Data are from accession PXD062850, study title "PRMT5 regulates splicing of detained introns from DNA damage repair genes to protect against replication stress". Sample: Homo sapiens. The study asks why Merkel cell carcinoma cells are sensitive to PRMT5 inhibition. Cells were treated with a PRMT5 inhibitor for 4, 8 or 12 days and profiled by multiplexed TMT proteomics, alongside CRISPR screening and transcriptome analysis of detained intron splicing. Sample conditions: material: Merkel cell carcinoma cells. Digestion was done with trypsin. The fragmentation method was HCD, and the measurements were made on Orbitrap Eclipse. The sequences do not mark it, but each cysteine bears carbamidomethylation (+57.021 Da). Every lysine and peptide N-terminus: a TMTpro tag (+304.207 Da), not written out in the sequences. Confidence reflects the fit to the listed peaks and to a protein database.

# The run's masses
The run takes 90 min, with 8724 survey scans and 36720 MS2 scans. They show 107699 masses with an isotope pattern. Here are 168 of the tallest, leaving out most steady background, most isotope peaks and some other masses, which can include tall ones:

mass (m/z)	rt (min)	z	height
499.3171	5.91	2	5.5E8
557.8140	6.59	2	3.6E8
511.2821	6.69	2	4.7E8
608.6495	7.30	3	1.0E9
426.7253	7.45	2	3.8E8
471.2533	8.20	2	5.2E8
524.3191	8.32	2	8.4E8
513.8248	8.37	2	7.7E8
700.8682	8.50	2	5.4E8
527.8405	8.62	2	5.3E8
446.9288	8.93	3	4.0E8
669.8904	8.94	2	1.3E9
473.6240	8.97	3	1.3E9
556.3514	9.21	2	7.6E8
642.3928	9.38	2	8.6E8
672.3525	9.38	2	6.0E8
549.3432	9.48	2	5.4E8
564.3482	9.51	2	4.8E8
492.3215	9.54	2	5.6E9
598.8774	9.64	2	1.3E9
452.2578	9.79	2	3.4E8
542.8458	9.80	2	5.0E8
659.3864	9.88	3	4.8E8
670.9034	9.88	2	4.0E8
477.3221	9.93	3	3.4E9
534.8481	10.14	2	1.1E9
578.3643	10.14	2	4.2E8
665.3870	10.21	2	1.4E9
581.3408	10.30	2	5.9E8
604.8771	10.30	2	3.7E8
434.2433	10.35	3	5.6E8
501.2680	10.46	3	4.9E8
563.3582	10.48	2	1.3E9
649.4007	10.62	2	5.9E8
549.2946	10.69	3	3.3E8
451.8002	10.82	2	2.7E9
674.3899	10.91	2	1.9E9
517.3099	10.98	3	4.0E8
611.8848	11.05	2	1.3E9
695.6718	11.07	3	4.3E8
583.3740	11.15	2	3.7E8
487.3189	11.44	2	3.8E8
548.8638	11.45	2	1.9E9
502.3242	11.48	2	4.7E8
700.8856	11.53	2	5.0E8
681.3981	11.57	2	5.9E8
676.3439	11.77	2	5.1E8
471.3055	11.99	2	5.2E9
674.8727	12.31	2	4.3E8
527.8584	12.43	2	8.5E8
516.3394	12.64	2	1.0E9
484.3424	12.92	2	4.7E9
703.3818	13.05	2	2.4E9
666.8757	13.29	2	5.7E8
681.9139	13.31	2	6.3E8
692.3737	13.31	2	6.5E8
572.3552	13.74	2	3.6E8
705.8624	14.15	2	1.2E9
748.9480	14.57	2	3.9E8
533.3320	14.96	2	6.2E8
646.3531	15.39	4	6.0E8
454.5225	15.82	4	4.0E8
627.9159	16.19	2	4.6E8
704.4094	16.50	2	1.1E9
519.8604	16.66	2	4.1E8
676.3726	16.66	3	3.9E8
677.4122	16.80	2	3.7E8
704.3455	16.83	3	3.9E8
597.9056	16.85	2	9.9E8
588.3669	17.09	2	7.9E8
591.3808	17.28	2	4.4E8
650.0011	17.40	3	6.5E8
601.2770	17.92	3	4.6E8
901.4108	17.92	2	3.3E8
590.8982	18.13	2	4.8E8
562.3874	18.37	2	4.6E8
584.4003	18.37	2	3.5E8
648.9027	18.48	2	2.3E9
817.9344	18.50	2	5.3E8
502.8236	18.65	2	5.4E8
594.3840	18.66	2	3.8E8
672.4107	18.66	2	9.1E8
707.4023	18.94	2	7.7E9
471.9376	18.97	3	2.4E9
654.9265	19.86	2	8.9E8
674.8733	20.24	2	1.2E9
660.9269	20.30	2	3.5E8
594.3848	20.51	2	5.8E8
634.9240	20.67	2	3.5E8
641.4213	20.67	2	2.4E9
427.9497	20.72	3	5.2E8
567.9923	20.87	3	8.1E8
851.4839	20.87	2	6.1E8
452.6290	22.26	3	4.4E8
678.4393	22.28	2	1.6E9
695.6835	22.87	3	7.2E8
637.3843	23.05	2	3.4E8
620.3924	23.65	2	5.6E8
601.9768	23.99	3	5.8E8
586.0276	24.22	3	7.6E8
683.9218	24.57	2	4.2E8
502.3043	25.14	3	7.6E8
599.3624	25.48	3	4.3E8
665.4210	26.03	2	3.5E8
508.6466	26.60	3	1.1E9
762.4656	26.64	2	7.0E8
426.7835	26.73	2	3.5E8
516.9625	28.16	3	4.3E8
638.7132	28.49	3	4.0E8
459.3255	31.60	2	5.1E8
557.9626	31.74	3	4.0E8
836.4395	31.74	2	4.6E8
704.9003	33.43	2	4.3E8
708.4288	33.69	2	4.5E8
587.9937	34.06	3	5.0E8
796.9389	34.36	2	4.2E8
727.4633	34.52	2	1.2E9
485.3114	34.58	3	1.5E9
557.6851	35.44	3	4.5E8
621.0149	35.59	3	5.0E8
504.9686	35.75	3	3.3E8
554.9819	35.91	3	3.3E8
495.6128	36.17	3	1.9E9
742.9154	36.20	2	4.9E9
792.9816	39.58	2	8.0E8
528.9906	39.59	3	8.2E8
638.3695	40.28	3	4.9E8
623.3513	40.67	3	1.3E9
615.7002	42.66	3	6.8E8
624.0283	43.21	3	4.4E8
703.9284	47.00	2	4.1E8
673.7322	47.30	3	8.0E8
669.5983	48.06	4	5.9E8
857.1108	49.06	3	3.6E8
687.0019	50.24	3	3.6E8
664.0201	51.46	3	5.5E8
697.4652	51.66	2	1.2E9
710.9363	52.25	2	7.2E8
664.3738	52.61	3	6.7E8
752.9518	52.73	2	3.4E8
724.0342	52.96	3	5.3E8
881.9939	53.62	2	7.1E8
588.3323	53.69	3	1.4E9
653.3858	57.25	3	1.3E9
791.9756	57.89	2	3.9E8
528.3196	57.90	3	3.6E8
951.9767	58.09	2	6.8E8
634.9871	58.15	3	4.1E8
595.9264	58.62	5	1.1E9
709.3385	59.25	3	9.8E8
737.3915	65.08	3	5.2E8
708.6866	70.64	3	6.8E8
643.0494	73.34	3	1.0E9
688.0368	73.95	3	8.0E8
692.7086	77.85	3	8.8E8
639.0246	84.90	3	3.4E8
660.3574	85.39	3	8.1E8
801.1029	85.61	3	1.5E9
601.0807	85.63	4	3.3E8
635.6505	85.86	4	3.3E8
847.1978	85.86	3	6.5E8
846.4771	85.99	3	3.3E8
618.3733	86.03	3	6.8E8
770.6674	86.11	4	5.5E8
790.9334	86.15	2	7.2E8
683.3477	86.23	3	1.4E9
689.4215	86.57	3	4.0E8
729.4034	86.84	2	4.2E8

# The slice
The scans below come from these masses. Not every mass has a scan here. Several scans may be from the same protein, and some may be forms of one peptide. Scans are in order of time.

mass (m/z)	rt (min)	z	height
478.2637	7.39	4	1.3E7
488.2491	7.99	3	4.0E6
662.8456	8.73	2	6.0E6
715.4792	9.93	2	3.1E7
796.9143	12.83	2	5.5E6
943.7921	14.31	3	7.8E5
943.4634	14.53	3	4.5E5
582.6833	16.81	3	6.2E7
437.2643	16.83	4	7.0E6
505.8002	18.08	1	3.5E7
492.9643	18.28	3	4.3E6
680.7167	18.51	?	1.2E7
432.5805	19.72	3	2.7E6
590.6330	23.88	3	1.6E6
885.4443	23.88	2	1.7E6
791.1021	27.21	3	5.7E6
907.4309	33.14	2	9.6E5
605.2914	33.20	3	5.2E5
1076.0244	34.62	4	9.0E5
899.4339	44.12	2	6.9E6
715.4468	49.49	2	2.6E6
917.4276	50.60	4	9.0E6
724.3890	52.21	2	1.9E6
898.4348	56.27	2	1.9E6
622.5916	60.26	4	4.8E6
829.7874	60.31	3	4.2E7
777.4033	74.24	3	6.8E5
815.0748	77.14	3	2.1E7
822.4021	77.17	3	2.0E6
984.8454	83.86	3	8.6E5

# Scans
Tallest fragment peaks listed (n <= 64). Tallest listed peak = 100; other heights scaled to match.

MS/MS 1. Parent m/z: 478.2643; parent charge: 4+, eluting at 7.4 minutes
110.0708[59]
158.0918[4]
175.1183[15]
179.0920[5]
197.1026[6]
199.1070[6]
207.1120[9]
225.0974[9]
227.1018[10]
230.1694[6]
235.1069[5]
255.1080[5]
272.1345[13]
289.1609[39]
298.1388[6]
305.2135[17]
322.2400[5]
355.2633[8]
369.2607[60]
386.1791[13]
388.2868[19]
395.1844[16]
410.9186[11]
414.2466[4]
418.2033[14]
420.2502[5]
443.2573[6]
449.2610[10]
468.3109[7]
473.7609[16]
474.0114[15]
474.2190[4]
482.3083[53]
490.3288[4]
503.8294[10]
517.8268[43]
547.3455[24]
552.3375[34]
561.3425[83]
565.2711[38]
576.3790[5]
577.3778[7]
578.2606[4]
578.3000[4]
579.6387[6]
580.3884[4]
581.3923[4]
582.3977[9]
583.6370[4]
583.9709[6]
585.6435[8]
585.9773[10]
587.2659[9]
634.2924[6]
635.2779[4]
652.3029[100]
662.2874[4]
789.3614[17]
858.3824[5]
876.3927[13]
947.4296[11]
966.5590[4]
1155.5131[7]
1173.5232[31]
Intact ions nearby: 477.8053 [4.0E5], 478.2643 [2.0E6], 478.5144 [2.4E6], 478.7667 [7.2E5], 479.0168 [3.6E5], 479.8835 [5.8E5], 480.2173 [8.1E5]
Suggested sequence: KPEASHSFENR (0.99)
Protein: Isoform 2 of NADH dehydrogenase [ubiquinone] flavoprotein 3, mitochondrial (NDUFV3, P56181-2)
Peak assignments:
652.3029 y5
561.3425 b5^2
369.2607 b1^2
110.0708 imm. H
482.3083 b3^2
517.8268 b4^2
289.1609 y2
565.2711 y4
552.3375 b5-18^2
1173.5232 y10
305.2135 whole tag
789.3614 y6
395.1844 y6^2
473.7609 precursor-18^4
175.1183 y1
474.0114 precursor-17^4
418.2033 y3
876.3927 y7
386.1791 y6-18^2
272.1345 y2-17
947.4296 y8
227.1018 int PE
449.2610 b7^3
225.0974 int SH
207.1120 int SF-28
587.2659 y10^2
1155.5131 y10-18
634.2924 y5-18
298.1388 int PEA
197.1026 int SH-28
199.1070 int PE-28
420.2502 b6^3
858.3824 y7-18
235.1069 int SF
158.0918 y1-17
635.2779 y5-17
474.2190 y8^2
578.2606 y10-18^2

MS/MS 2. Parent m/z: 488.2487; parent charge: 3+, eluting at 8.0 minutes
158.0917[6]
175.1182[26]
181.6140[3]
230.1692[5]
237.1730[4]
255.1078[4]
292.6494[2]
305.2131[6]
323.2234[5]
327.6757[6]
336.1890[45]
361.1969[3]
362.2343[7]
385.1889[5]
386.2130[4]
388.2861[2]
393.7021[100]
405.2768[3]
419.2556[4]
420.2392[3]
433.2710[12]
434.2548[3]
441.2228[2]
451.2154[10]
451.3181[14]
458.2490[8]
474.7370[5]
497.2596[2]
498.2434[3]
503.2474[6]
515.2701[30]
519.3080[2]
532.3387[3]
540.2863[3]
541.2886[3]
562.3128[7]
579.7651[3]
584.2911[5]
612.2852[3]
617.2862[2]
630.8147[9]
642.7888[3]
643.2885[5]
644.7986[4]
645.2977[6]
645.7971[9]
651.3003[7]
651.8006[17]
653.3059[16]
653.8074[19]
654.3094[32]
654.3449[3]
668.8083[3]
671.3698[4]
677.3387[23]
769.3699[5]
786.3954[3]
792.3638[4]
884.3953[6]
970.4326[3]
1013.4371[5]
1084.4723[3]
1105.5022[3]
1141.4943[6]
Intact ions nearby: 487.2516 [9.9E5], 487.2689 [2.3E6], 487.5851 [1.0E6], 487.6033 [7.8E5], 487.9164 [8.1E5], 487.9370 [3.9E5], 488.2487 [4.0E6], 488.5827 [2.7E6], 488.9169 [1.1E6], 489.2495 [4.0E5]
Suggested sequence: GAEDDRGPWR (0.99)
Protein: Eukaryotic translation initiation factor 3 subunit A (EIF3A, Q14152)
Peak assignments:
393.7021 y6^2
336.1890 y5^2
515.2701 y4
175.1182 y1
677.3387 b4
433.2710 b2
451.2154 y7^2
458.2490 y3
362.2343 b1
562.3128 b3
884.3953 y7-17
503.2474 b7^2
158.0917 y1-17
327.6757 y5-17^2
305.2131 whole tag
385.1889 y6-17^2
769.3699 y6-17
1013.4371 y8-17
474.7370 b6^2
792.3638 b5
671.3698 y5
654.3449 y5-17
405.2768 a2
498.2434 y4-17
786.3954 y6
1084.4723 y9-17
361.1969 y2
441.2228 y3-17
497.2596 y4-18

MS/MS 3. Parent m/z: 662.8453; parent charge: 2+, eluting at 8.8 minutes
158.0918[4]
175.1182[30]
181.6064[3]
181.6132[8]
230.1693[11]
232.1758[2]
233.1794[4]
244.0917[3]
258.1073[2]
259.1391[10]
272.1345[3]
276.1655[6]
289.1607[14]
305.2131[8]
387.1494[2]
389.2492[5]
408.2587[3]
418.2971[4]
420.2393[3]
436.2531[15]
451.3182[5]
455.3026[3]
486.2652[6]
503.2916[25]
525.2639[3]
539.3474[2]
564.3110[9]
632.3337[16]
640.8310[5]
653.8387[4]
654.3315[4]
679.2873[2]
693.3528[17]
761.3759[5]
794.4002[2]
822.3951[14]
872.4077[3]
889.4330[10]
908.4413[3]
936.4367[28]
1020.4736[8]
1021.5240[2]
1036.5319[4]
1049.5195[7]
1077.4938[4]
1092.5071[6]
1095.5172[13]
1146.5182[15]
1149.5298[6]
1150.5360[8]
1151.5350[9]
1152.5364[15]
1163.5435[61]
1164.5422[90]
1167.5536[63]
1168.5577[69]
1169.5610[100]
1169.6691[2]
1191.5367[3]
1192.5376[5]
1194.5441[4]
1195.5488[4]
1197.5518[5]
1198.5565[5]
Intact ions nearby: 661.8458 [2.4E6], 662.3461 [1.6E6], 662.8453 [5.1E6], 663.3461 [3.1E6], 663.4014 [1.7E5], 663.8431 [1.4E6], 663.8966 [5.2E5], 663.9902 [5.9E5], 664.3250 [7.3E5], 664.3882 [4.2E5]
Suggested sequence: MQEENITR (0.99)
Protein: DNA-directed RNA polymerases I, II, and III subunit RPABC1 (POLR2E, P19388)
Peak assignments:
175.1182 y1
936.4367 b5
503.2916 y4
693.3528 b3
632.3337 y5
436.2531 b1
822.3951 b4
259.1391 y2-17
889.4330 y7
564.3110 b2
305.2131 whole tag
1049.5195 b6
486.2652 y4-17
276.1655 y2
761.3759 y6
389.2492 y3
654.3315 precursor-17^2
158.0918 y1-17
653.8387 precursor-18^2
408.2587 a1
908.4413 a5
872.4077 y7-17
794.4002 a4
387.1494 int QEE
1021.5240 a6

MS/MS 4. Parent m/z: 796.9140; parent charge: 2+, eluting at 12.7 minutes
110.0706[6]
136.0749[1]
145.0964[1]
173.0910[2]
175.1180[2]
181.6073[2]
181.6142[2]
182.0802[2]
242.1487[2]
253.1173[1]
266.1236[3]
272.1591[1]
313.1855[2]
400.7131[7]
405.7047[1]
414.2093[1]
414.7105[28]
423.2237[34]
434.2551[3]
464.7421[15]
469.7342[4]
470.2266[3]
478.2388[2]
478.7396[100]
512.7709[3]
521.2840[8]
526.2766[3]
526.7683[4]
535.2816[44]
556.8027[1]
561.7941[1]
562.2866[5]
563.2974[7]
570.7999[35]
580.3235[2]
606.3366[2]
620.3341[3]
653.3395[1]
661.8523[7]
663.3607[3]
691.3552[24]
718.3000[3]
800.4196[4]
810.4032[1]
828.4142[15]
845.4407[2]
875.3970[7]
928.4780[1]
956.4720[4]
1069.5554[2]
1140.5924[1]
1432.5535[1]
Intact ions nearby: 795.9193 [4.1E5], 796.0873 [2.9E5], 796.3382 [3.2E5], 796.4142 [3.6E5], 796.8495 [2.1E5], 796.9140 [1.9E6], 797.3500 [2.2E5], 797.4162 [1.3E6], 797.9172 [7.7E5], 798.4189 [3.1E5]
Suggested sequence: EEQHQLAVTAY (0.99)
Protein: Eukaryotic translation initiation factor 3 subunit A (EIF3A, Q14152)
Peak assignments:
478.7396 b5^2
535.2816 b6^2
570.7999 b7^2
691.3552 b3
828.4142 b4
563.2974 b2
661.8523 b9-18^2
110.0706 imm. H
562.2866 b7-17^2
956.4720 b5
526.7683 b6-17^2
469.7342 b5-18^2
800.4196 a4
266.1236 int QH
434.2551 b1
663.3607 a3
470.2266 b5-17^2
620.3341 b8^2
526.2766 b6-18^2
313.1855 int QLA
242.1487 int QL
182.0802 y1
1069.5554 b6
173.0910 int TA
136.0749 imm. Y
1140.5924 b7
145.0964 int TA-28
253.1173 y2
928.4780 a5
272.1591 int AVT
561.7941 b7-18^2
810.4032 b4-18

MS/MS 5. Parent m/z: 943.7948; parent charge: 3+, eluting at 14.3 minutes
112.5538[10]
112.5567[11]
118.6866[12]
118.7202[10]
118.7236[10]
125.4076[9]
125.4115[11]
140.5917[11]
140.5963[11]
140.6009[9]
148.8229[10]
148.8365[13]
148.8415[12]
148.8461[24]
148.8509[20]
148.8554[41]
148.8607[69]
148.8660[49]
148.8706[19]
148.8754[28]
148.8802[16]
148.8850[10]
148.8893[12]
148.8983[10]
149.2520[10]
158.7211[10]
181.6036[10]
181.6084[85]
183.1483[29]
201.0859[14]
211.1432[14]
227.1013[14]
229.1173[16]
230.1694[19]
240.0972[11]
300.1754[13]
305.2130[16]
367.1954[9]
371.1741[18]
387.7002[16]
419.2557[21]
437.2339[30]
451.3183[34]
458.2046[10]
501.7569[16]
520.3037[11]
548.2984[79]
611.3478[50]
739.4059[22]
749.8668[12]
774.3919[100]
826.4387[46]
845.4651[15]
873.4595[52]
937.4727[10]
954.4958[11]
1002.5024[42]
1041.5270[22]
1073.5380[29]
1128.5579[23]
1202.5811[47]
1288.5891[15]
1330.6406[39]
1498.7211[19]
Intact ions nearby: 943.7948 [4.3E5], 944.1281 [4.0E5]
Suggested sequence: NEPEVEAEQPLCSSQSQCK via the M+1 peak (0.99)
Protein: Gem-associated protein 5 (GEMIN5, Q8TEQ6)
Peak assignments:
774.3919 b4
548.2984 b2
873.4595 b5
611.3478 y2
1202.5811 b8
826.4387 y4
1002.5024 b6
1330.6406 b9
451.3183 y1
1073.5380 b7
183.1483 int PL-28
1128.5579 y7
739.4059 y3
1041.5270 y6
419.2557 b1
1498.7211 y10
371.1741 int PLC
305.2130 whole tag
229.1173 int EV
1288.5891 y8
845.4651 a5
211.1432 int PL
227.1013 int EP
201.0859 int EA
749.8668 y10^2
520.3037 a2
954.4958 y5
458.2046 int PLCS

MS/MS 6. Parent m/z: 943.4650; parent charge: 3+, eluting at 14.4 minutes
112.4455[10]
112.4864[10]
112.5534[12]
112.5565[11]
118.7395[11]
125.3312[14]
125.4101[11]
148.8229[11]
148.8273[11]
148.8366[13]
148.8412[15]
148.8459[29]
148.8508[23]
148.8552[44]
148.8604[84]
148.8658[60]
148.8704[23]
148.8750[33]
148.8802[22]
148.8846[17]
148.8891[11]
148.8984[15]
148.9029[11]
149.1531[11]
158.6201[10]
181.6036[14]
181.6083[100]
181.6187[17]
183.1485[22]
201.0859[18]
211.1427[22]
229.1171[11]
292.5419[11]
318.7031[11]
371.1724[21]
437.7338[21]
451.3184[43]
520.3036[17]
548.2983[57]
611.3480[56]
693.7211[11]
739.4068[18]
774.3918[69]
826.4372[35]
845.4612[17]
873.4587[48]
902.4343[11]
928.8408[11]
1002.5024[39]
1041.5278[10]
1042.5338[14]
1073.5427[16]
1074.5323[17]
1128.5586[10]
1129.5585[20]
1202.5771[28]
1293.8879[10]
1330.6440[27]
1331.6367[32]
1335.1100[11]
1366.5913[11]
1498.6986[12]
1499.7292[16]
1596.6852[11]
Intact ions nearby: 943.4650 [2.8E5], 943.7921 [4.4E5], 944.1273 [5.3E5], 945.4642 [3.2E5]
Suggested sequence: NEPEVEAEQPLCSSQSQCK (0.90)
Protein: Gem-associated protein 5 (GEMIN5, Q8TEQ6)
Peak assignments:
774.3918 b4
548.2983 b2
611.3480 y2
873.4587 b5
451.3184 y1
1002.5024 b6
826.4372 y4
1331.6367 b9+i
1202.5771 b8
1330.6440 b9
371.1724 int PLC
739.4068 y3
845.4612 a5
520.3036 a2
1073.5427 b7
1128.5586 y7
1041.5278 y6

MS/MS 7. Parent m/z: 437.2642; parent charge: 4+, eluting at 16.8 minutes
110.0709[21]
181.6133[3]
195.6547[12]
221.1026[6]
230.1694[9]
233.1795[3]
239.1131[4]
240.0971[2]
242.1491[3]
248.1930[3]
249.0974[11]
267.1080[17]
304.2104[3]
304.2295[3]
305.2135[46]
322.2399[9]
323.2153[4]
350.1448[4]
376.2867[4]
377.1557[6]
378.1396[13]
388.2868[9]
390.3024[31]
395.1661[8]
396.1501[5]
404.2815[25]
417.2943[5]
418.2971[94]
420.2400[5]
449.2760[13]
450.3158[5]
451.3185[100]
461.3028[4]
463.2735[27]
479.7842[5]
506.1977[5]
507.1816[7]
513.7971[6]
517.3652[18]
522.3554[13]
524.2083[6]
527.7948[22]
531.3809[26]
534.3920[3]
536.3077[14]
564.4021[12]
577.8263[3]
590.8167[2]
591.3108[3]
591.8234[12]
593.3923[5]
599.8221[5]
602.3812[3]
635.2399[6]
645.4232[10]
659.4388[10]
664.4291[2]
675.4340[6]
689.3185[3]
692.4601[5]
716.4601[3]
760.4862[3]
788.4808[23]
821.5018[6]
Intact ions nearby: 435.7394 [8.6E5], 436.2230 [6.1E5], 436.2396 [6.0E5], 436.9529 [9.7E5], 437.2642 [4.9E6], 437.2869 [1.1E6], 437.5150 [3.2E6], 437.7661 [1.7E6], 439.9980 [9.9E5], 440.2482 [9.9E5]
Suggested sequence: ILQEHEQIK (0.99)
Protein: Eukaryotic translation initiation factor 3 subunit A (EIF3A, Q14152)
Peak assignments:
451.3185 y1
418.2971 b1
305.2135 whole tag
390.3024 a1
463.2735 b5^2
531.3809 b2
788.4808 b4
527.7948 b6^2
110.0709 imm. H
267.1080 int EH
378.1396 int EHE-18
564.4021 y2
591.8234 b7^2
249.0974 int EH-18
659.4388 b3
395.1661 int QEH
377.1557 int QEH-18
524.2083 int QEHE
821.5018 y4
675.4340 y3-17
692.4601 y3
479.7842 y5^2
396.1501 int EHE
599.8221 y7-17^2
239.1131 int EH-28
242.1491 int LQ
760.4862 a4

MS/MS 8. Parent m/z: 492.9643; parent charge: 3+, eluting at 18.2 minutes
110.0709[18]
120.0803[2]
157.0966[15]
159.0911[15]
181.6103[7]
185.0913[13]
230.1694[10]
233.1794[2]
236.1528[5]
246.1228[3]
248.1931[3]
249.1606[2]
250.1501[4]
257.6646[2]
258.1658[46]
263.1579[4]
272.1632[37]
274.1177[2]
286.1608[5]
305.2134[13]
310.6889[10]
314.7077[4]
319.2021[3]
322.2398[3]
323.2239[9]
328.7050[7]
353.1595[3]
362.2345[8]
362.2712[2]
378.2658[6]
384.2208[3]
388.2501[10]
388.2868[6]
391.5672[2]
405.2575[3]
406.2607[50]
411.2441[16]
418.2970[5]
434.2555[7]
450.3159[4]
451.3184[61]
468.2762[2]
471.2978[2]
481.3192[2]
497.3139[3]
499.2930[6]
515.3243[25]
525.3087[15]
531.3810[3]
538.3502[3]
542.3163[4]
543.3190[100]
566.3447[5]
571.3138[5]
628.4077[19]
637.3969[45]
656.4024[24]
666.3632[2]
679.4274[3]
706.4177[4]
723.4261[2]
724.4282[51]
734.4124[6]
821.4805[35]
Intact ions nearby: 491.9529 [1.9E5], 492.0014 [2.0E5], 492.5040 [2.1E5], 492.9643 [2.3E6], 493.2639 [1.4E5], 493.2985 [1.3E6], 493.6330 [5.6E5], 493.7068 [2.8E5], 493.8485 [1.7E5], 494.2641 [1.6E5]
Suggested sequence: THLPSWK (0.99)
Protein: Zinc finger protein 22 (ZNF22, P17026)
Peak assignments:
543.3190 b2
451.3184 y1
724.4282 y3
406.2607 b1
637.3969 y2
272.1632 b2^2
821.4805 y4
515.3243 a2
656.4024 b3
628.4077 a3
110.0709 imm. H
411.2441 y4^2
157.0966 int PS-28
159.0911 imm. W
525.3087 b2-18
185.0913 int PS
305.2134 whole tag
310.6889 y2-17^2
328.7050 b3^2
378.2658 a1
706.4177 y3-18
263.1579 b2-18^2
246.1228 int SW-28
319.2021 y2^2
274.1177 int SW

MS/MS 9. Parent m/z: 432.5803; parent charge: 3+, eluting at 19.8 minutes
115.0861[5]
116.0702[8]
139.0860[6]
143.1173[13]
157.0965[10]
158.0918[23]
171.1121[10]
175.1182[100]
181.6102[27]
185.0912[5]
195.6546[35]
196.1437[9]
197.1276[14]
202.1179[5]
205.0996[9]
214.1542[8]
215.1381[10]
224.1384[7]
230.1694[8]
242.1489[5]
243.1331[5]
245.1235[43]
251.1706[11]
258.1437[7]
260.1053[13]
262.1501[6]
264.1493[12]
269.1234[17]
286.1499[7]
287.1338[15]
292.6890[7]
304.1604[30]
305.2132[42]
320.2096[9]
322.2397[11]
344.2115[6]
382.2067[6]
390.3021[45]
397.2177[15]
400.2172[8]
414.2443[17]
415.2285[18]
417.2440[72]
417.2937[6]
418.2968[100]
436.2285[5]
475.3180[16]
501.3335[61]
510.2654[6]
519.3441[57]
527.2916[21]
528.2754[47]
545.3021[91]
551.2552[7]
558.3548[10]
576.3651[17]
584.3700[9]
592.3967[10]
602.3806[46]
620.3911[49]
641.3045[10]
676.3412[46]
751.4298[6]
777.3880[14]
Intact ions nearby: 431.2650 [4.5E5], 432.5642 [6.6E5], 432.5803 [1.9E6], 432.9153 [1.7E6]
Suggested sequence: ITTMQLER (0.99)
Protein: Eukaryotic translation initiation factor 3 subunit A (EIF3A, Q14152)
Peak assignments:
418.2968 b1
175.1182 y1
545.3021 y4
417.2440 y3
501.3335 b2-18
519.3441 b2
620.3911 b3
528.2754 y4-17
676.3412 y5
602.3806 b3-18
390.3021 a1
305.2132 whole tag
304.1604 y2
158.0918 y1-17
527.2916 y4-18
287.1338 y2-17
777.3880 y6
260.1053 int MQ
264.1493 y4-18^2
592.3967 a3
215.1381 int LE-28
214.1542 int QL-28
400.2172 y3-17
286.1499 y2-18
751.4298 b4
243.1331 int LE
242.1489 int QL

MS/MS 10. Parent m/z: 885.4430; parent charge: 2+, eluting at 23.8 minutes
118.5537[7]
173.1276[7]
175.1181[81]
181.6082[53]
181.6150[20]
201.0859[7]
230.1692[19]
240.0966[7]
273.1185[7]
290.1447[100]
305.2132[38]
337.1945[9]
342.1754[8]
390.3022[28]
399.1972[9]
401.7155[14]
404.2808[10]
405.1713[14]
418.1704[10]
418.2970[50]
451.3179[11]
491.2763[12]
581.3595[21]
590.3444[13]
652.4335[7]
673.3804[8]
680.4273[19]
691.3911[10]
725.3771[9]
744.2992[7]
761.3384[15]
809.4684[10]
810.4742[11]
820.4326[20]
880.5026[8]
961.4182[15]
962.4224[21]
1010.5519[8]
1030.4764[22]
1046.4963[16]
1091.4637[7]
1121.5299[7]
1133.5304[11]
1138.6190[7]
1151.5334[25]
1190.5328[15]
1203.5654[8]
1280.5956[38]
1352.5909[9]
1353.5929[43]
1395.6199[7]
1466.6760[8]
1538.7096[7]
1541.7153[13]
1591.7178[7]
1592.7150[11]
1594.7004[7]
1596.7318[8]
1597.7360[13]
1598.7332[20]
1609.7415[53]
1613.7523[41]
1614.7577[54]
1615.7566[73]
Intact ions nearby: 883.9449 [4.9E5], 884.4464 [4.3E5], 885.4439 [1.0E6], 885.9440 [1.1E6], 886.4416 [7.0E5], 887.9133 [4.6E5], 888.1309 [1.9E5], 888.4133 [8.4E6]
Suggested sequence: IYVEAEQVEDDR (0.99)
Protein: Puromycin-sensitive aminopeptidase (NPEPPS, P55786)
Peak assignments:
290.1447 y2
175.1181 y1
418.2970 b1
305.2132 whole tag
390.3022 a1
581.3595 b2
680.4273 b3
961.4182 y8
761.3384 y6
405.1713 y3
809.4684 b4
1352.5909 y11
880.5026 b5
273.1185 y2-17
652.4335 a3

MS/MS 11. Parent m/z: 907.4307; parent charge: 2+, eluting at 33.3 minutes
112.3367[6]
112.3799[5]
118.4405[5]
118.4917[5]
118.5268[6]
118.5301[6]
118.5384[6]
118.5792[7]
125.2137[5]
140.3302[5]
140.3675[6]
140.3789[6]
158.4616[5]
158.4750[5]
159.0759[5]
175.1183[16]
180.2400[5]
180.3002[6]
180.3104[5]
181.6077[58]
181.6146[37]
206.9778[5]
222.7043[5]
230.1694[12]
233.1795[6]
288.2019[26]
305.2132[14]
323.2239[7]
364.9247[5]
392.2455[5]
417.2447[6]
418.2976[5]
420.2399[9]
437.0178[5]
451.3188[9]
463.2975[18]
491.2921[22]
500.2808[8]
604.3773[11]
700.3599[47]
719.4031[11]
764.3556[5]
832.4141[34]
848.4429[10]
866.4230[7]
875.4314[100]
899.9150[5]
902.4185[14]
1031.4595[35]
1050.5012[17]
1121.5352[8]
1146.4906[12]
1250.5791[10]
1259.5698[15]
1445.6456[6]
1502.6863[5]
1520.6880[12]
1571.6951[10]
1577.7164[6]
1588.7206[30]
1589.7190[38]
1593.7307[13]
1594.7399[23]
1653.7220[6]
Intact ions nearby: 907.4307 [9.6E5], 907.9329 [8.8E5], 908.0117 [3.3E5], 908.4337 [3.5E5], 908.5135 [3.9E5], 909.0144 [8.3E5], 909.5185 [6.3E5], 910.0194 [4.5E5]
Suggested sequence: WLDESDAEM[+15.9949]ELR (0.99)
Protein: Very-long-chain (3R)-3-hydroxyacyl-CoA dehydratase 3 (HACD3, Q9P035)
Peak assignments:
875.4314 precursor-64^2
700.3599 y6-64
1031.4595 y9-64
288.2019 y2
491.2921 b1
463.2975 a1
1050.5012 b6
175.1183 y1
1259.5698 y11-64
902.4185 y8-64
305.2132 whole tag
1146.4906 y10-64
719.4031 b3
604.3773 b2
1250.5791 b8
848.4429 b4
1121.5352 b7
500.2808 y4-64
417.2447 y3
764.3556 y6

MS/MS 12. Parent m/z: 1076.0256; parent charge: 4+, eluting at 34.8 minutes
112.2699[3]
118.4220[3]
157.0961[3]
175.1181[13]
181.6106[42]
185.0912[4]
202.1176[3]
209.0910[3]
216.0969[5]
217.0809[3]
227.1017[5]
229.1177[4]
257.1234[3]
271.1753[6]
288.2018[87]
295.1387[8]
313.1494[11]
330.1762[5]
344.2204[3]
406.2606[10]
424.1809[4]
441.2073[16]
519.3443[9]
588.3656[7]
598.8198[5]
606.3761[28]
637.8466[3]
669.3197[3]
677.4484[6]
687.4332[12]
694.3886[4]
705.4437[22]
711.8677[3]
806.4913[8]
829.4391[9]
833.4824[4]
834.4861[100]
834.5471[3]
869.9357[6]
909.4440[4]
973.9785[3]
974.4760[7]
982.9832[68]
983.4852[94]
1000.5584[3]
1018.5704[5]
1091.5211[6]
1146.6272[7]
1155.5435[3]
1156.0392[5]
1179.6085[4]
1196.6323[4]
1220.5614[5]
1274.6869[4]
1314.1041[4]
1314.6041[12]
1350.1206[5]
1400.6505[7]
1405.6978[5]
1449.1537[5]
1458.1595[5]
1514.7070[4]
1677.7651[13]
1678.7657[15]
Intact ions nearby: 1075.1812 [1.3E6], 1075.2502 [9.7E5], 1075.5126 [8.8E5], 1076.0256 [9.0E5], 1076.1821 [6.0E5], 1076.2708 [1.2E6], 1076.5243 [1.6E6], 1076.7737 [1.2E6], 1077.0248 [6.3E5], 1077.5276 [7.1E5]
Suggested sequence: TLSVEPSQQLDTASTEETDPETSQPEPNRPSELDLR (0.99)
Protein: Gem-associated protein 5 (GEMIN5, Q8TEQ6)
Peak assignments:
834.4861 b5
983.4852 y17^2+i
288.2018 y2
982.9832 y17^2
606.3761 b3
705.4437 b4
441.2073 int PSQQ
175.1181 y1
1314.6041 y23^2+i
687.4332 b4-18
313.1494 int PSQ
406.2606 b1
519.3443 b2
829.4391 y7
806.4913 a5
295.1387 int PSQ-18
1146.6272 b8
974.4760 y17-17^2
588.3656 b3-18
677.4484 a4
271.1753 y2-17
869.9357 y15^2
598.8198 y10^2
1018.5704 b7
1405.6978 y12-17
1449.1537 y26-17^2
216.0969 int SQ
1156.0392 y20^2+i
227.1017 int EP
1314.1041 y23^2
1274.6869 b9
1196.6323 y10
1179.6085 y10-17
185.0912 int PS
229.1177 int VE
973.9785 y17-18^2
202.1176 y3^2
217.0809 int DT
257.1234 int QQ
157.0961 int PS-28
669.3197 int PSQQLD
1000.5584 b7-18
1155.5435 y20^2
711.8677 y12^2
209.0910 int EP-18

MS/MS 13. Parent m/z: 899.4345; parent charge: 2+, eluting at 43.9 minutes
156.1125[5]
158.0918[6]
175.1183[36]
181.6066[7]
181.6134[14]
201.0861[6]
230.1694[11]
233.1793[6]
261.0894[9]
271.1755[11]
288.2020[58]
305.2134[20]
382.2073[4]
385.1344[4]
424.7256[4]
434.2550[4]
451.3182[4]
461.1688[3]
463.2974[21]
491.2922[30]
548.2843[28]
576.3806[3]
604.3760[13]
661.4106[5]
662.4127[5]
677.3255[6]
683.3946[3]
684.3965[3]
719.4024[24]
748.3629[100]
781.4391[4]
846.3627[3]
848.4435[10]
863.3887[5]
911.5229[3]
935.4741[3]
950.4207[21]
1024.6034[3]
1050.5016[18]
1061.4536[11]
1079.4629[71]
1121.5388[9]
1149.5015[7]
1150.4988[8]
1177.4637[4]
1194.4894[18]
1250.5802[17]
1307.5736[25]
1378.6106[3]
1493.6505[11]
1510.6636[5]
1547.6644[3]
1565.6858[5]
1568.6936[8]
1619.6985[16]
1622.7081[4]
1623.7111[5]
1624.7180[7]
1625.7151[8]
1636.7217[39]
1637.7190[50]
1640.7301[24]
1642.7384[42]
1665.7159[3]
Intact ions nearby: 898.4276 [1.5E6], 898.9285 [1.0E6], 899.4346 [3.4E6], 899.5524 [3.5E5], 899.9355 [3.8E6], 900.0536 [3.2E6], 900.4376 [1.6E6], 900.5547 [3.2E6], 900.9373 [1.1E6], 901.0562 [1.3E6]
Compared with scan 11, this peptide measures about 15.99 Da lighter. Recurring here: that scan's b2, b3, b4, b6, b7, b8, y1 and y2. Moved by the same mass: scan 11's y6 to 748.3629.
Suggested sequence: WLDESDAEMELR (0.99)
Protein: Very-long-chain (3R)-3-hydroxyacyl-CoA dehydratase 3 (HACD3, Q9P035)
Peak assignments:
748.3629 y6
1079.4629 y9
288.2020 y2
175.1183 y1
491.2922 b1
548.2843 y4
1307.5736 y11
719.4024 b3
463.2974 a1
950.4207 y8
305.2134 whole tag
1194.4894 y10
1050.5016 b6
1250.5802 b8
604.3760 b2
271.1755 y2-17
1061.4536 y9-18
848.4435 b4
1121.5388 b7
261.0894 int EM
158.0918 y1-17
677.3255 y5
201.0861 int AE
1510.6636 b10
863.3887 y7
1177.4637 y10-17
935.4741 b5
846.3627 y7-17
576.3806 a2
461.1688 int AEME

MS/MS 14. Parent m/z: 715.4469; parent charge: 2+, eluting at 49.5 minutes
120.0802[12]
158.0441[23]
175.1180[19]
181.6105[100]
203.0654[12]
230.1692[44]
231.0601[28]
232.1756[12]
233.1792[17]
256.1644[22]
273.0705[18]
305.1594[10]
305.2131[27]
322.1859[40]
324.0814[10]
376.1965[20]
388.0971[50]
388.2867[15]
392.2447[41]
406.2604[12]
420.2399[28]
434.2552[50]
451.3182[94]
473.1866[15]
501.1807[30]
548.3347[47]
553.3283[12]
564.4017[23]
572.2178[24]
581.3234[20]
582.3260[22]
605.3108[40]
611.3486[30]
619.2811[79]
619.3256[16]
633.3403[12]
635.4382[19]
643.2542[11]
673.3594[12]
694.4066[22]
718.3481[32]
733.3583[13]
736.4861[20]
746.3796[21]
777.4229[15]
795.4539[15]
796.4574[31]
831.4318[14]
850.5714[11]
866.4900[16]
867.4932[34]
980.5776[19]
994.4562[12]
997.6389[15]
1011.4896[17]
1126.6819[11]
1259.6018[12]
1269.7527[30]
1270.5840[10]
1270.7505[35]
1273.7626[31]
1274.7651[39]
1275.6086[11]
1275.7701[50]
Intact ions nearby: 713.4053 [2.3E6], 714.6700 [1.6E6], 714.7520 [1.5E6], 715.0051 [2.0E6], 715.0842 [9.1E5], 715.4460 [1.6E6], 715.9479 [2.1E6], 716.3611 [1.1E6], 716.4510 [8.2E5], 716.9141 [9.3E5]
Suggested sequence: EFLTALK (0.99)
Protein: DNA-directed RNA polymerase III subunit RPC9 (CRCP, O75575)
Peak assignments:
451.3182 y1
434.2552 b1
305.2131 whole tag
564.4017 y2
694.4066 b3
736.4861 y4
581.3234 b2
635.4382 y3
866.4900 b5
795.4539 b4
553.3283 a2
406.2604 a1
120.0802 imm. F

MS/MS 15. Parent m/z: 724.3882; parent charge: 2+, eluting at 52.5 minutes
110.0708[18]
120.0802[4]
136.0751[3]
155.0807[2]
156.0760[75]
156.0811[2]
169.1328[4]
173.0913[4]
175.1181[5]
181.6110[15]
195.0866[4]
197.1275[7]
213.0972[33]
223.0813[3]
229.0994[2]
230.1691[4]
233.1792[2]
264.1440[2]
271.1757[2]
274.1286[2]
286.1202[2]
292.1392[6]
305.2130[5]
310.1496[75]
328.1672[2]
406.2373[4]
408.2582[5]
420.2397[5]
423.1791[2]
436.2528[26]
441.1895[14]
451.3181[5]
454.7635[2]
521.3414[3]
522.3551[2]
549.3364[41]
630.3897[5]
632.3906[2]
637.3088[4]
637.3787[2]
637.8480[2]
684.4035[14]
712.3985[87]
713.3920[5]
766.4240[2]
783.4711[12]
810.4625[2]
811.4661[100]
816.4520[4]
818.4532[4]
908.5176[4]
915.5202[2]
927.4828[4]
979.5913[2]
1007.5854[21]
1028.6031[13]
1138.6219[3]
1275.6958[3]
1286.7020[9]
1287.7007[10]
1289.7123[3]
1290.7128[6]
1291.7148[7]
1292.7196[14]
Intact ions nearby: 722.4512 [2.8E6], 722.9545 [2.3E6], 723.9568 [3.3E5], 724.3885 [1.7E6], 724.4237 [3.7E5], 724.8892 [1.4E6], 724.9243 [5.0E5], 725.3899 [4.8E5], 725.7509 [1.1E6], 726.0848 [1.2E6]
Suggested sequence: MLYVPVMPGH (0.99)
Protein: Ubiquitin-like modifier-activating enzyme 6 (UBA6, A0AVT1)
Peak assignments:
811.4661 b4
712.3985 b3
156.0760 y1
310.1496 y3
549.3364 b2
213.0972 y2
436.2528 b1
1007.5854 b6
110.0708 imm. H
441.1895 y4
684.4035 a3
783.4711 a4
197.1275 int VP
292.1392 y3-18
305.2130 whole tag
408.2582 a1
908.5176 b5
637.3088 y6
169.1328 int VP-28
195.0866 y2-18
1138.6219 b7
521.3414 a2
136.0751 imm. Y
979.5913 a6
229.0994 int MP
155.0807 int PG
423.1791 y4-18
328.1672 int PVM
286.1202 int MPG

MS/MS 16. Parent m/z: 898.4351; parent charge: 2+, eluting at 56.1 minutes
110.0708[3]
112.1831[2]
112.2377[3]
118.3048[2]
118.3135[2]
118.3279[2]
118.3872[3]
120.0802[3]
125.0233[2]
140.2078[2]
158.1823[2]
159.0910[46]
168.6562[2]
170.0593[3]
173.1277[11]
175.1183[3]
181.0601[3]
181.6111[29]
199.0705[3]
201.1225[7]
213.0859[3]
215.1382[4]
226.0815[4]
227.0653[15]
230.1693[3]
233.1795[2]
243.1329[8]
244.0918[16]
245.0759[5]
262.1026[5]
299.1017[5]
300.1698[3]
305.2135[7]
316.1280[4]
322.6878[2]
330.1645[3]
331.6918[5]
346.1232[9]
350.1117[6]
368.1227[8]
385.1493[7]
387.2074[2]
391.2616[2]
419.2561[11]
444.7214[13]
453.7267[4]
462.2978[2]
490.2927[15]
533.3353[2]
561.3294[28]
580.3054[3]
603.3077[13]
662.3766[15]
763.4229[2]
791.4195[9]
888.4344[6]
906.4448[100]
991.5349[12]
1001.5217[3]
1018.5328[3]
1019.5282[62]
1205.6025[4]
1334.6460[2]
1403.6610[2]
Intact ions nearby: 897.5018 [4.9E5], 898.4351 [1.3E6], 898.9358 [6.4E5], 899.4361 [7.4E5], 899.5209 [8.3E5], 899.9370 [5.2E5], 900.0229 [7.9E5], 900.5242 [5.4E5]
Suggested sequence: NAATEDLWESLEN (0.99)
Protein: Puromycin-sensitive aminopeptidase (NPEPPS, P55786)
Peak assignments:
906.4448 b6
1019.5282 b7
159.0910 imm. W
561.3294 b3
244.0918 y2-18
662.3766 b4
490.2927 b2
991.5349 a7
419.2561 b1
173.1277 int SL-28
791.4195 b5
346.1232 int TED
243.1329 int LE
305.2135 whole tag
201.1225 int SL
888.4344 b6-18
245.0759 y2-17
262.1026 y2
316.1280 int WE
215.1382 int LE-28
1205.6025 b8
300.1698 int LW
1001.5217 b7-18
330.1645 int ESL
763.4229 a5
391.2616 a1
533.3353 a3
462.2978 a2
1403.6610 b10-18
1334.6460 b9

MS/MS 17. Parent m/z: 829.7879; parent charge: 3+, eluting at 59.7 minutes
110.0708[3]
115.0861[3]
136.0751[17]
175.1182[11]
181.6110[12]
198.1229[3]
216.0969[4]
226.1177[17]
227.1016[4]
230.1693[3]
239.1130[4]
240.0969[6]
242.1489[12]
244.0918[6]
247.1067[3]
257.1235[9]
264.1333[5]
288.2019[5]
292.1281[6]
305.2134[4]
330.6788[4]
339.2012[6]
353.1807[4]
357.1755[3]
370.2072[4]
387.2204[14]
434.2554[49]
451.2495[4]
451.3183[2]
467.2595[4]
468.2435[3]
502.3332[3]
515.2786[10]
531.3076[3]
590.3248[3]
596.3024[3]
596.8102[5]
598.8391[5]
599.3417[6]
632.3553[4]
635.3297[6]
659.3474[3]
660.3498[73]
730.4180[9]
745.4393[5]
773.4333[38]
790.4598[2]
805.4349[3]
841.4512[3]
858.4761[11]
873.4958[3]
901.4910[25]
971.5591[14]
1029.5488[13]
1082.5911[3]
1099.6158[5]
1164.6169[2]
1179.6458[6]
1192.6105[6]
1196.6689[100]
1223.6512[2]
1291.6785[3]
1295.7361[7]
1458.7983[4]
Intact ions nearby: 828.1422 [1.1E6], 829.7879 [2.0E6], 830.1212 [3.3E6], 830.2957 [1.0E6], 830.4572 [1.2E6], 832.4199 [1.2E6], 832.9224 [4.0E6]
Suggested sequence: EPELQQYVPQLQNNTILR (0.99)
Protein: Eukaryotic translation initiation factor 3 subunit A (EIF3A, Q14152)
Peak assignments:
1196.6689 y10
660.3498 b3
434.2554 b1
773.4333 b4
901.4910 b5
136.0751 imm. Y
226.1177 int PQ
971.5591 y8
1029.5488 b6
242.1489 int LQ
858.4761 y7
175.1182 y1
257.1235 int QQ
730.4180 y6
1295.7361 y11
1192.6105 b7
1179.6458 y10-17
599.3417 y10^2+i
339.2012 int PQL
292.1281 int QY
288.2019 y2
1099.6158 y9
598.8391 y10^2
745.4393 a4
264.1333 int QY-28
216.0969 int NT
632.3553 a3
227.1016 int PE
305.2134 whole tag
1458.7983 y12
370.2072 int LQQ
467.2595 int PQLQ
468.2435 int PELQ
1082.5911 y9-17
873.4958 a5
198.1229 int PQ-28
531.3076 b2
502.3332 y4
841.4512 y7-17
596.3024 int PELQQ
1291.6785 b8
590.3248 y10-17^2
1164.6169 a7

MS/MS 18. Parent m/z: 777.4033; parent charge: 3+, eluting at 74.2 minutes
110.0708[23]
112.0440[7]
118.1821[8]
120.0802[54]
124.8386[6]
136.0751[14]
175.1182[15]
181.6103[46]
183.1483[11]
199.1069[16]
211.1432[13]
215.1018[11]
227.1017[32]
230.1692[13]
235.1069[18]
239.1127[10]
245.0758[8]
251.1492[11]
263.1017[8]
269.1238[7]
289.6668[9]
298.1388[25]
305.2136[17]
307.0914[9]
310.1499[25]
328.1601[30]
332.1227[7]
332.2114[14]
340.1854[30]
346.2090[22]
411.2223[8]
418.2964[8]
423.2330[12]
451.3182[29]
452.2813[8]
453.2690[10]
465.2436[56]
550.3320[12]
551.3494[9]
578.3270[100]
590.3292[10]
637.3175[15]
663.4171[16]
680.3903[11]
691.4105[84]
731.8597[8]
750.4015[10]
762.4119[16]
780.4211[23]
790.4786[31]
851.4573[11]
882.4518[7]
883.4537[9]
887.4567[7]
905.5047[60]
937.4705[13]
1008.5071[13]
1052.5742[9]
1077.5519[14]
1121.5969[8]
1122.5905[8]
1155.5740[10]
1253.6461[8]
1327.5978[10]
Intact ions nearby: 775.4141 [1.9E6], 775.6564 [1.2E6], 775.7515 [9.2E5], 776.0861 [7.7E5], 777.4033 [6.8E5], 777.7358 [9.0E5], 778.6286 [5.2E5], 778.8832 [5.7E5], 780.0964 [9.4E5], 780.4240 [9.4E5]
Suggested sequence: CLIVDFSNPEAPLEIHTA (0.99)
Protein: Ubiquitin-like modifier-activating enzyme 6 (UBA6, A0AVT1)
Peak assignments:
578.3270 b2
691.4105 b3
905.5047 b5
465.2436 b1
120.0802 imm. F
227.1017 int PE
790.4786 b4
328.1601 y3
340.1854 int PLE
310.1499 y3-18
298.1388 int PEA
780.4211 y7
110.0708 imm. H
235.1069 int FS
305.2136 whole tag
762.4119 y7-18
199.1069 int PE-28
663.4171 a3
637.3175 int PEAPLE
1077.5519 y10
211.1432 int PL
550.3320 a2
423.2330 y4-18
183.1483 int PL-28
851.4573 y8
251.1492 int IH
215.1018 int VD
239.1127 int HT
590.3292 int PLEIH
453.2690 int PLEI
1052.5742 b6
1253.6461 b8
1122.5905 b7-18+i
411.2223 int EAPL
1121.5969 b7-18
263.1017 int DF

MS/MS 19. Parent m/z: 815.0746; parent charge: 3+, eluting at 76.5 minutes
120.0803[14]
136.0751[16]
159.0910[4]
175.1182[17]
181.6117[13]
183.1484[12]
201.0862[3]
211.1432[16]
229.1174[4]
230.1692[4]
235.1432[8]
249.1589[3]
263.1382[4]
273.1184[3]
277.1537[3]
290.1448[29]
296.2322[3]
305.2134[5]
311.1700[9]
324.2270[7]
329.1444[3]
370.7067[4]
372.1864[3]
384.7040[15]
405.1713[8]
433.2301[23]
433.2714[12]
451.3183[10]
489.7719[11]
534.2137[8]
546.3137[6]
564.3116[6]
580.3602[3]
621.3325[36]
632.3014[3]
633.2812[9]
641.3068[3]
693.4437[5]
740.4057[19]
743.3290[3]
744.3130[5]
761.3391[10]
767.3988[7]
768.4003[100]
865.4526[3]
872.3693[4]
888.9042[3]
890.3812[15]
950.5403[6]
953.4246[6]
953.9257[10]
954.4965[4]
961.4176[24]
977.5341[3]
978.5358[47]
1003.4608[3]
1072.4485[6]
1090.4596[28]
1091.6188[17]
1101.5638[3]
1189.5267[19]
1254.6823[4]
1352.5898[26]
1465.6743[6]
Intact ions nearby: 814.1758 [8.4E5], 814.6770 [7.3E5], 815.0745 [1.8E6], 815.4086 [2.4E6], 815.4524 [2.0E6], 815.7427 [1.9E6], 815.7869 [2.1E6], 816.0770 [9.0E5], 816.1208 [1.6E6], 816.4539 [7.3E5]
Relative to scan 10, this peptide measures about 673.33 Da heavier. The peaks in common include scan 10's y1, y2, y3, y6, y8 and y11. Moved by the same mass: that scan's b1 to 1091.6188 (b7 here), b2 to 1254.6823 (b8 here).
Suggested sequence: QMGFPLIYVEAEQVEDDR (0.99)
Protein: Puromycin-sensitive aminopeptidase (NPEPPS, P55786)
Peak assignments:
768.4003 b4
978.5358 b6
621.3325 b3
290.1448 y2
1090.4596 y9
1352.5898 y11
961.4176 y8
740.4057 a4
1189.5267 y10
175.1182 y1
1091.6188 b7
211.1432 int PL
136.0751 imm. Y
890.3812 y7
120.0803 imm. F
433.2714 b1
183.1484 int PL-28
761.3391 y6
633.2812 y5
235.1432 int YV-28
405.1713 y3
534.2137 y4
324.2270 int PLI
950.5403 a6
564.3116 b2
1465.6743 y12
1072.4485 y9-18
744.3130 y6-17
305.2134 whole tag
229.1174 int VE
263.1382 int YV
1254.6823 b8
872.3693 y7-18
201.0862 int EA
277.1537 int IY
249.1589 int IY-28
273.1184 y2-17
743.3290 y6-18
329.1444 int AEQ
865.4526 b5

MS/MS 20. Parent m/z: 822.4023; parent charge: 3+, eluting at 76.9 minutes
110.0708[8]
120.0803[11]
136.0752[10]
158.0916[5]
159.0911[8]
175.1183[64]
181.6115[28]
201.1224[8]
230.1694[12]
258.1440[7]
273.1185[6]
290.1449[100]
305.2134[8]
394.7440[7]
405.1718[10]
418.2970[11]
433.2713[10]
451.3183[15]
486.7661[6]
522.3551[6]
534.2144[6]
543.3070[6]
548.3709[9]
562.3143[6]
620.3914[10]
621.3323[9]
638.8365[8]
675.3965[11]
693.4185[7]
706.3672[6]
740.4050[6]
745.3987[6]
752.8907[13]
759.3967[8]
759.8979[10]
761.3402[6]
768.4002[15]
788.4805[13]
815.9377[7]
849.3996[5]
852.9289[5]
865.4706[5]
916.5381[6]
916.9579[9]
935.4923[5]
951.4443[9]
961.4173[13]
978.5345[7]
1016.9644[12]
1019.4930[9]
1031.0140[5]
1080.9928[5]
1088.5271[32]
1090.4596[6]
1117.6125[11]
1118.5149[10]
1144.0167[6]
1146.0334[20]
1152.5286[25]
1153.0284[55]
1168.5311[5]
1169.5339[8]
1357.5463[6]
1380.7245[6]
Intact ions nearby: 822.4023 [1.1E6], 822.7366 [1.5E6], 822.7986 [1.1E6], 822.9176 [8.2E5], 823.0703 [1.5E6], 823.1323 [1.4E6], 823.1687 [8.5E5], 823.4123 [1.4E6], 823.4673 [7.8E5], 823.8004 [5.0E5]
Compared with scan 19, the neutral mass is about 21.98 Da heavier. The peaks in common include scan 19's b4, b6, y1, y2, y3, y4, y6 and y8.
Suggested sequence: QMGFPLIYVEAEQVEDDR and a sodium ion in place of a proton (+21.982 Da), position not fixed by the fragments (0.90)
Protein: Puromycin-sensitive aminopeptidase (NPEPPS, P55786)
Peak assignments:
290.1449 y2
175.1183 y1
768.4002 b4
961.4173 y8
1016.9644 y17^2
120.0803 imm. F
136.0752 imm. Y
433.2713 b1
405.1718 y3
621.3323 b3
951.4443 y16^2
305.2134 whole tag
978.5345 b6
740.4050 a4
1357.5463 y11-17
761.3402 y6
534.2144 y4
273.1185 y2-17
849.3996 y14^2
158.0916 y1-17

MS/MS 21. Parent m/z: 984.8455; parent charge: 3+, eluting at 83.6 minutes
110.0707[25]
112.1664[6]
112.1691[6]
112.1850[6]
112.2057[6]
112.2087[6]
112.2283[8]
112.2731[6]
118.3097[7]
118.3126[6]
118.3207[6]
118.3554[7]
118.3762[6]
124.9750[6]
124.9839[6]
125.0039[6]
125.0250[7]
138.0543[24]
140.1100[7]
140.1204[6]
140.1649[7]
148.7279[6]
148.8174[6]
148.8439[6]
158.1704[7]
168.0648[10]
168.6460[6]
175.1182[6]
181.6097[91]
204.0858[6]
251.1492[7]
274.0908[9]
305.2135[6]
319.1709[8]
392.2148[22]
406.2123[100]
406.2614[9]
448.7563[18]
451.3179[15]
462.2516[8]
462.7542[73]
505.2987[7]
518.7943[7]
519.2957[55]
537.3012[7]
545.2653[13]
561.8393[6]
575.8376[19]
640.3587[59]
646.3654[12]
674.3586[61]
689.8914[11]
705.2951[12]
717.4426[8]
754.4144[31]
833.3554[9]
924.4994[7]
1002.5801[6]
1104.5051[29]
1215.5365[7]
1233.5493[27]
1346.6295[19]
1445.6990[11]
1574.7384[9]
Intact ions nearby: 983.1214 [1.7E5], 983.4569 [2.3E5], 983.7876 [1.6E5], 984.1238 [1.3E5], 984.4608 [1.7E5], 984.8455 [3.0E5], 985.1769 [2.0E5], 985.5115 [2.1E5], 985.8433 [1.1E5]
Suggested sequence: TMHHLLLEVEVIEGTLQCPESGR (0.99)
Protein: Multifunctional methyltransferase subunit TRM112-like protein (TRMT112, Q9UI30)
Peak assignments:
406.2123 b4^2
462.7542 b5^2
674.3586 b3
640.3587 b8^2
519.2957 b6^2
754.4144 b10^2
1104.5051 y10
1233.5493 y11
110.0707 imm. H
1346.6295 y12
575.8376 b7^2
545.2653 y5
646.3654 a3
705.2951 y6
1445.6990 y13
689.8914 b9^2
833.3554 y7
1574.7384 y14
406.2614 b1
319.1709 y3
251.1492 int HL
537.3012 b2
1215.5365 y11-18
924.4994 b5
175.1182 y1
305.2135 whole tag

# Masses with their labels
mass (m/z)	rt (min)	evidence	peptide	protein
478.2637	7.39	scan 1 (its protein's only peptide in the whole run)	KPEASHSFENR	NDUFV3 (rests on one peptide)
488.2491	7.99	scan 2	GAEDDRGPWR	EIF3A
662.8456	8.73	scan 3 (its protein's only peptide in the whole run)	MQEENITR	POLR2E (rests on one peptide)
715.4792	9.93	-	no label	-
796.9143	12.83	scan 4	EEQHQLAVTAY	EIF3A
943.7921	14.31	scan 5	NEPEVEAEQPLCSSQSQCK via the M+1 peak	GEMIN5
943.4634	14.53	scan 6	NEPEVEAEQPLCSSQSQCK	GEMIN5
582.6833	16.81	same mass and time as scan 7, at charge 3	ILQEHEQIK	EIF3A
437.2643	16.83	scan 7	ILQEHEQIK	EIF3A
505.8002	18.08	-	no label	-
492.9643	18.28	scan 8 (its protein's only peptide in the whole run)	THLPSWK	ZNF22 (rests on one peptide)
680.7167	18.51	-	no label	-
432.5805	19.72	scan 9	ITTMQLER	EIF3A
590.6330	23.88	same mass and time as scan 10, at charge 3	IYVEAEQVEDDR	NPEPPS
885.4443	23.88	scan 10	IYVEAEQVEDDR	NPEPPS
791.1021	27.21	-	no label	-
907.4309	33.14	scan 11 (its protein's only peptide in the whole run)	WLDESDAEM[+15.9949]ELR	HACD3 (rests on one peptide)
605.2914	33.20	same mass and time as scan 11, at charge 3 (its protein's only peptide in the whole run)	WLDESDAEM[+15.9949]ELR	HACD3 (rests on one peptide)
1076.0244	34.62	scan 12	TLSVEPSQQLDTASTEETDPETSQPEPNRPSELDLR	GEMIN5
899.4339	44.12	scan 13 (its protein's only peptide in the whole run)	WLDESDAEMELR	HACD3 (rests on one peptide)
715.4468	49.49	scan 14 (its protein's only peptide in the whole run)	EFLTALK	CRCP (rests on one peptide)
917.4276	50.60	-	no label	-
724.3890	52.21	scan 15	MLYVPVMPGH	UBA6
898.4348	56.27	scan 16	NAATEDLWESLEN	NPEPPS
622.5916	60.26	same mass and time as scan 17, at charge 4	EPELQQYVPQLQNNTILR	EIF3A
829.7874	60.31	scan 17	EPELQQYVPQLQNNTILR	EIF3A
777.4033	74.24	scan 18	CLIVDFSNPEAPLEIHTA	UBA6
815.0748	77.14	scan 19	QMGFPLIYVEAEQVEDDR	NPEPPS
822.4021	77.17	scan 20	QMGFPLIYVEAEQVEDDR with a sodium ion in place of a proton (+21.982 Da); the site is not settled	NPEPPS
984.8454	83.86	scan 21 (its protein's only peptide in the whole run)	TMHHLLLEVEVIEGTLQCPESGR	TRMT112 (rests on one peptide)

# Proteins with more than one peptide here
- Scans 2, 4, 7, 9 and 17: 5 peptides of Eukaryotic translation initiation factor 3 subunit A (EIF3A, Q14152). These scans cover residues 421-438, 547-557, 624-632, 733-740 and 1132-1141 of its 1382 residues.
- Scans 5, 6 and 12: 2 peptides of Gem-associated protein 5 (GEMIN5, Q8TEQ6). These scans cover residues 1309-1344 and 1404-1422 of its 1508 residues.
- Scans 10, 16, 19 and 20: 3 peptides of Puromycin-sensitive aminopeptidase (NPEPPS, P55786). These scans cover residues 472-484 and 500-517 of its 919 residues.
- Scans 15 and 18: 2 peptides of Ubiquitin-like modifier-activating enzyme 6 (UBA6, A0AVT1). These scans cover residues 311-328 and 992-1001 of its 1052 residues.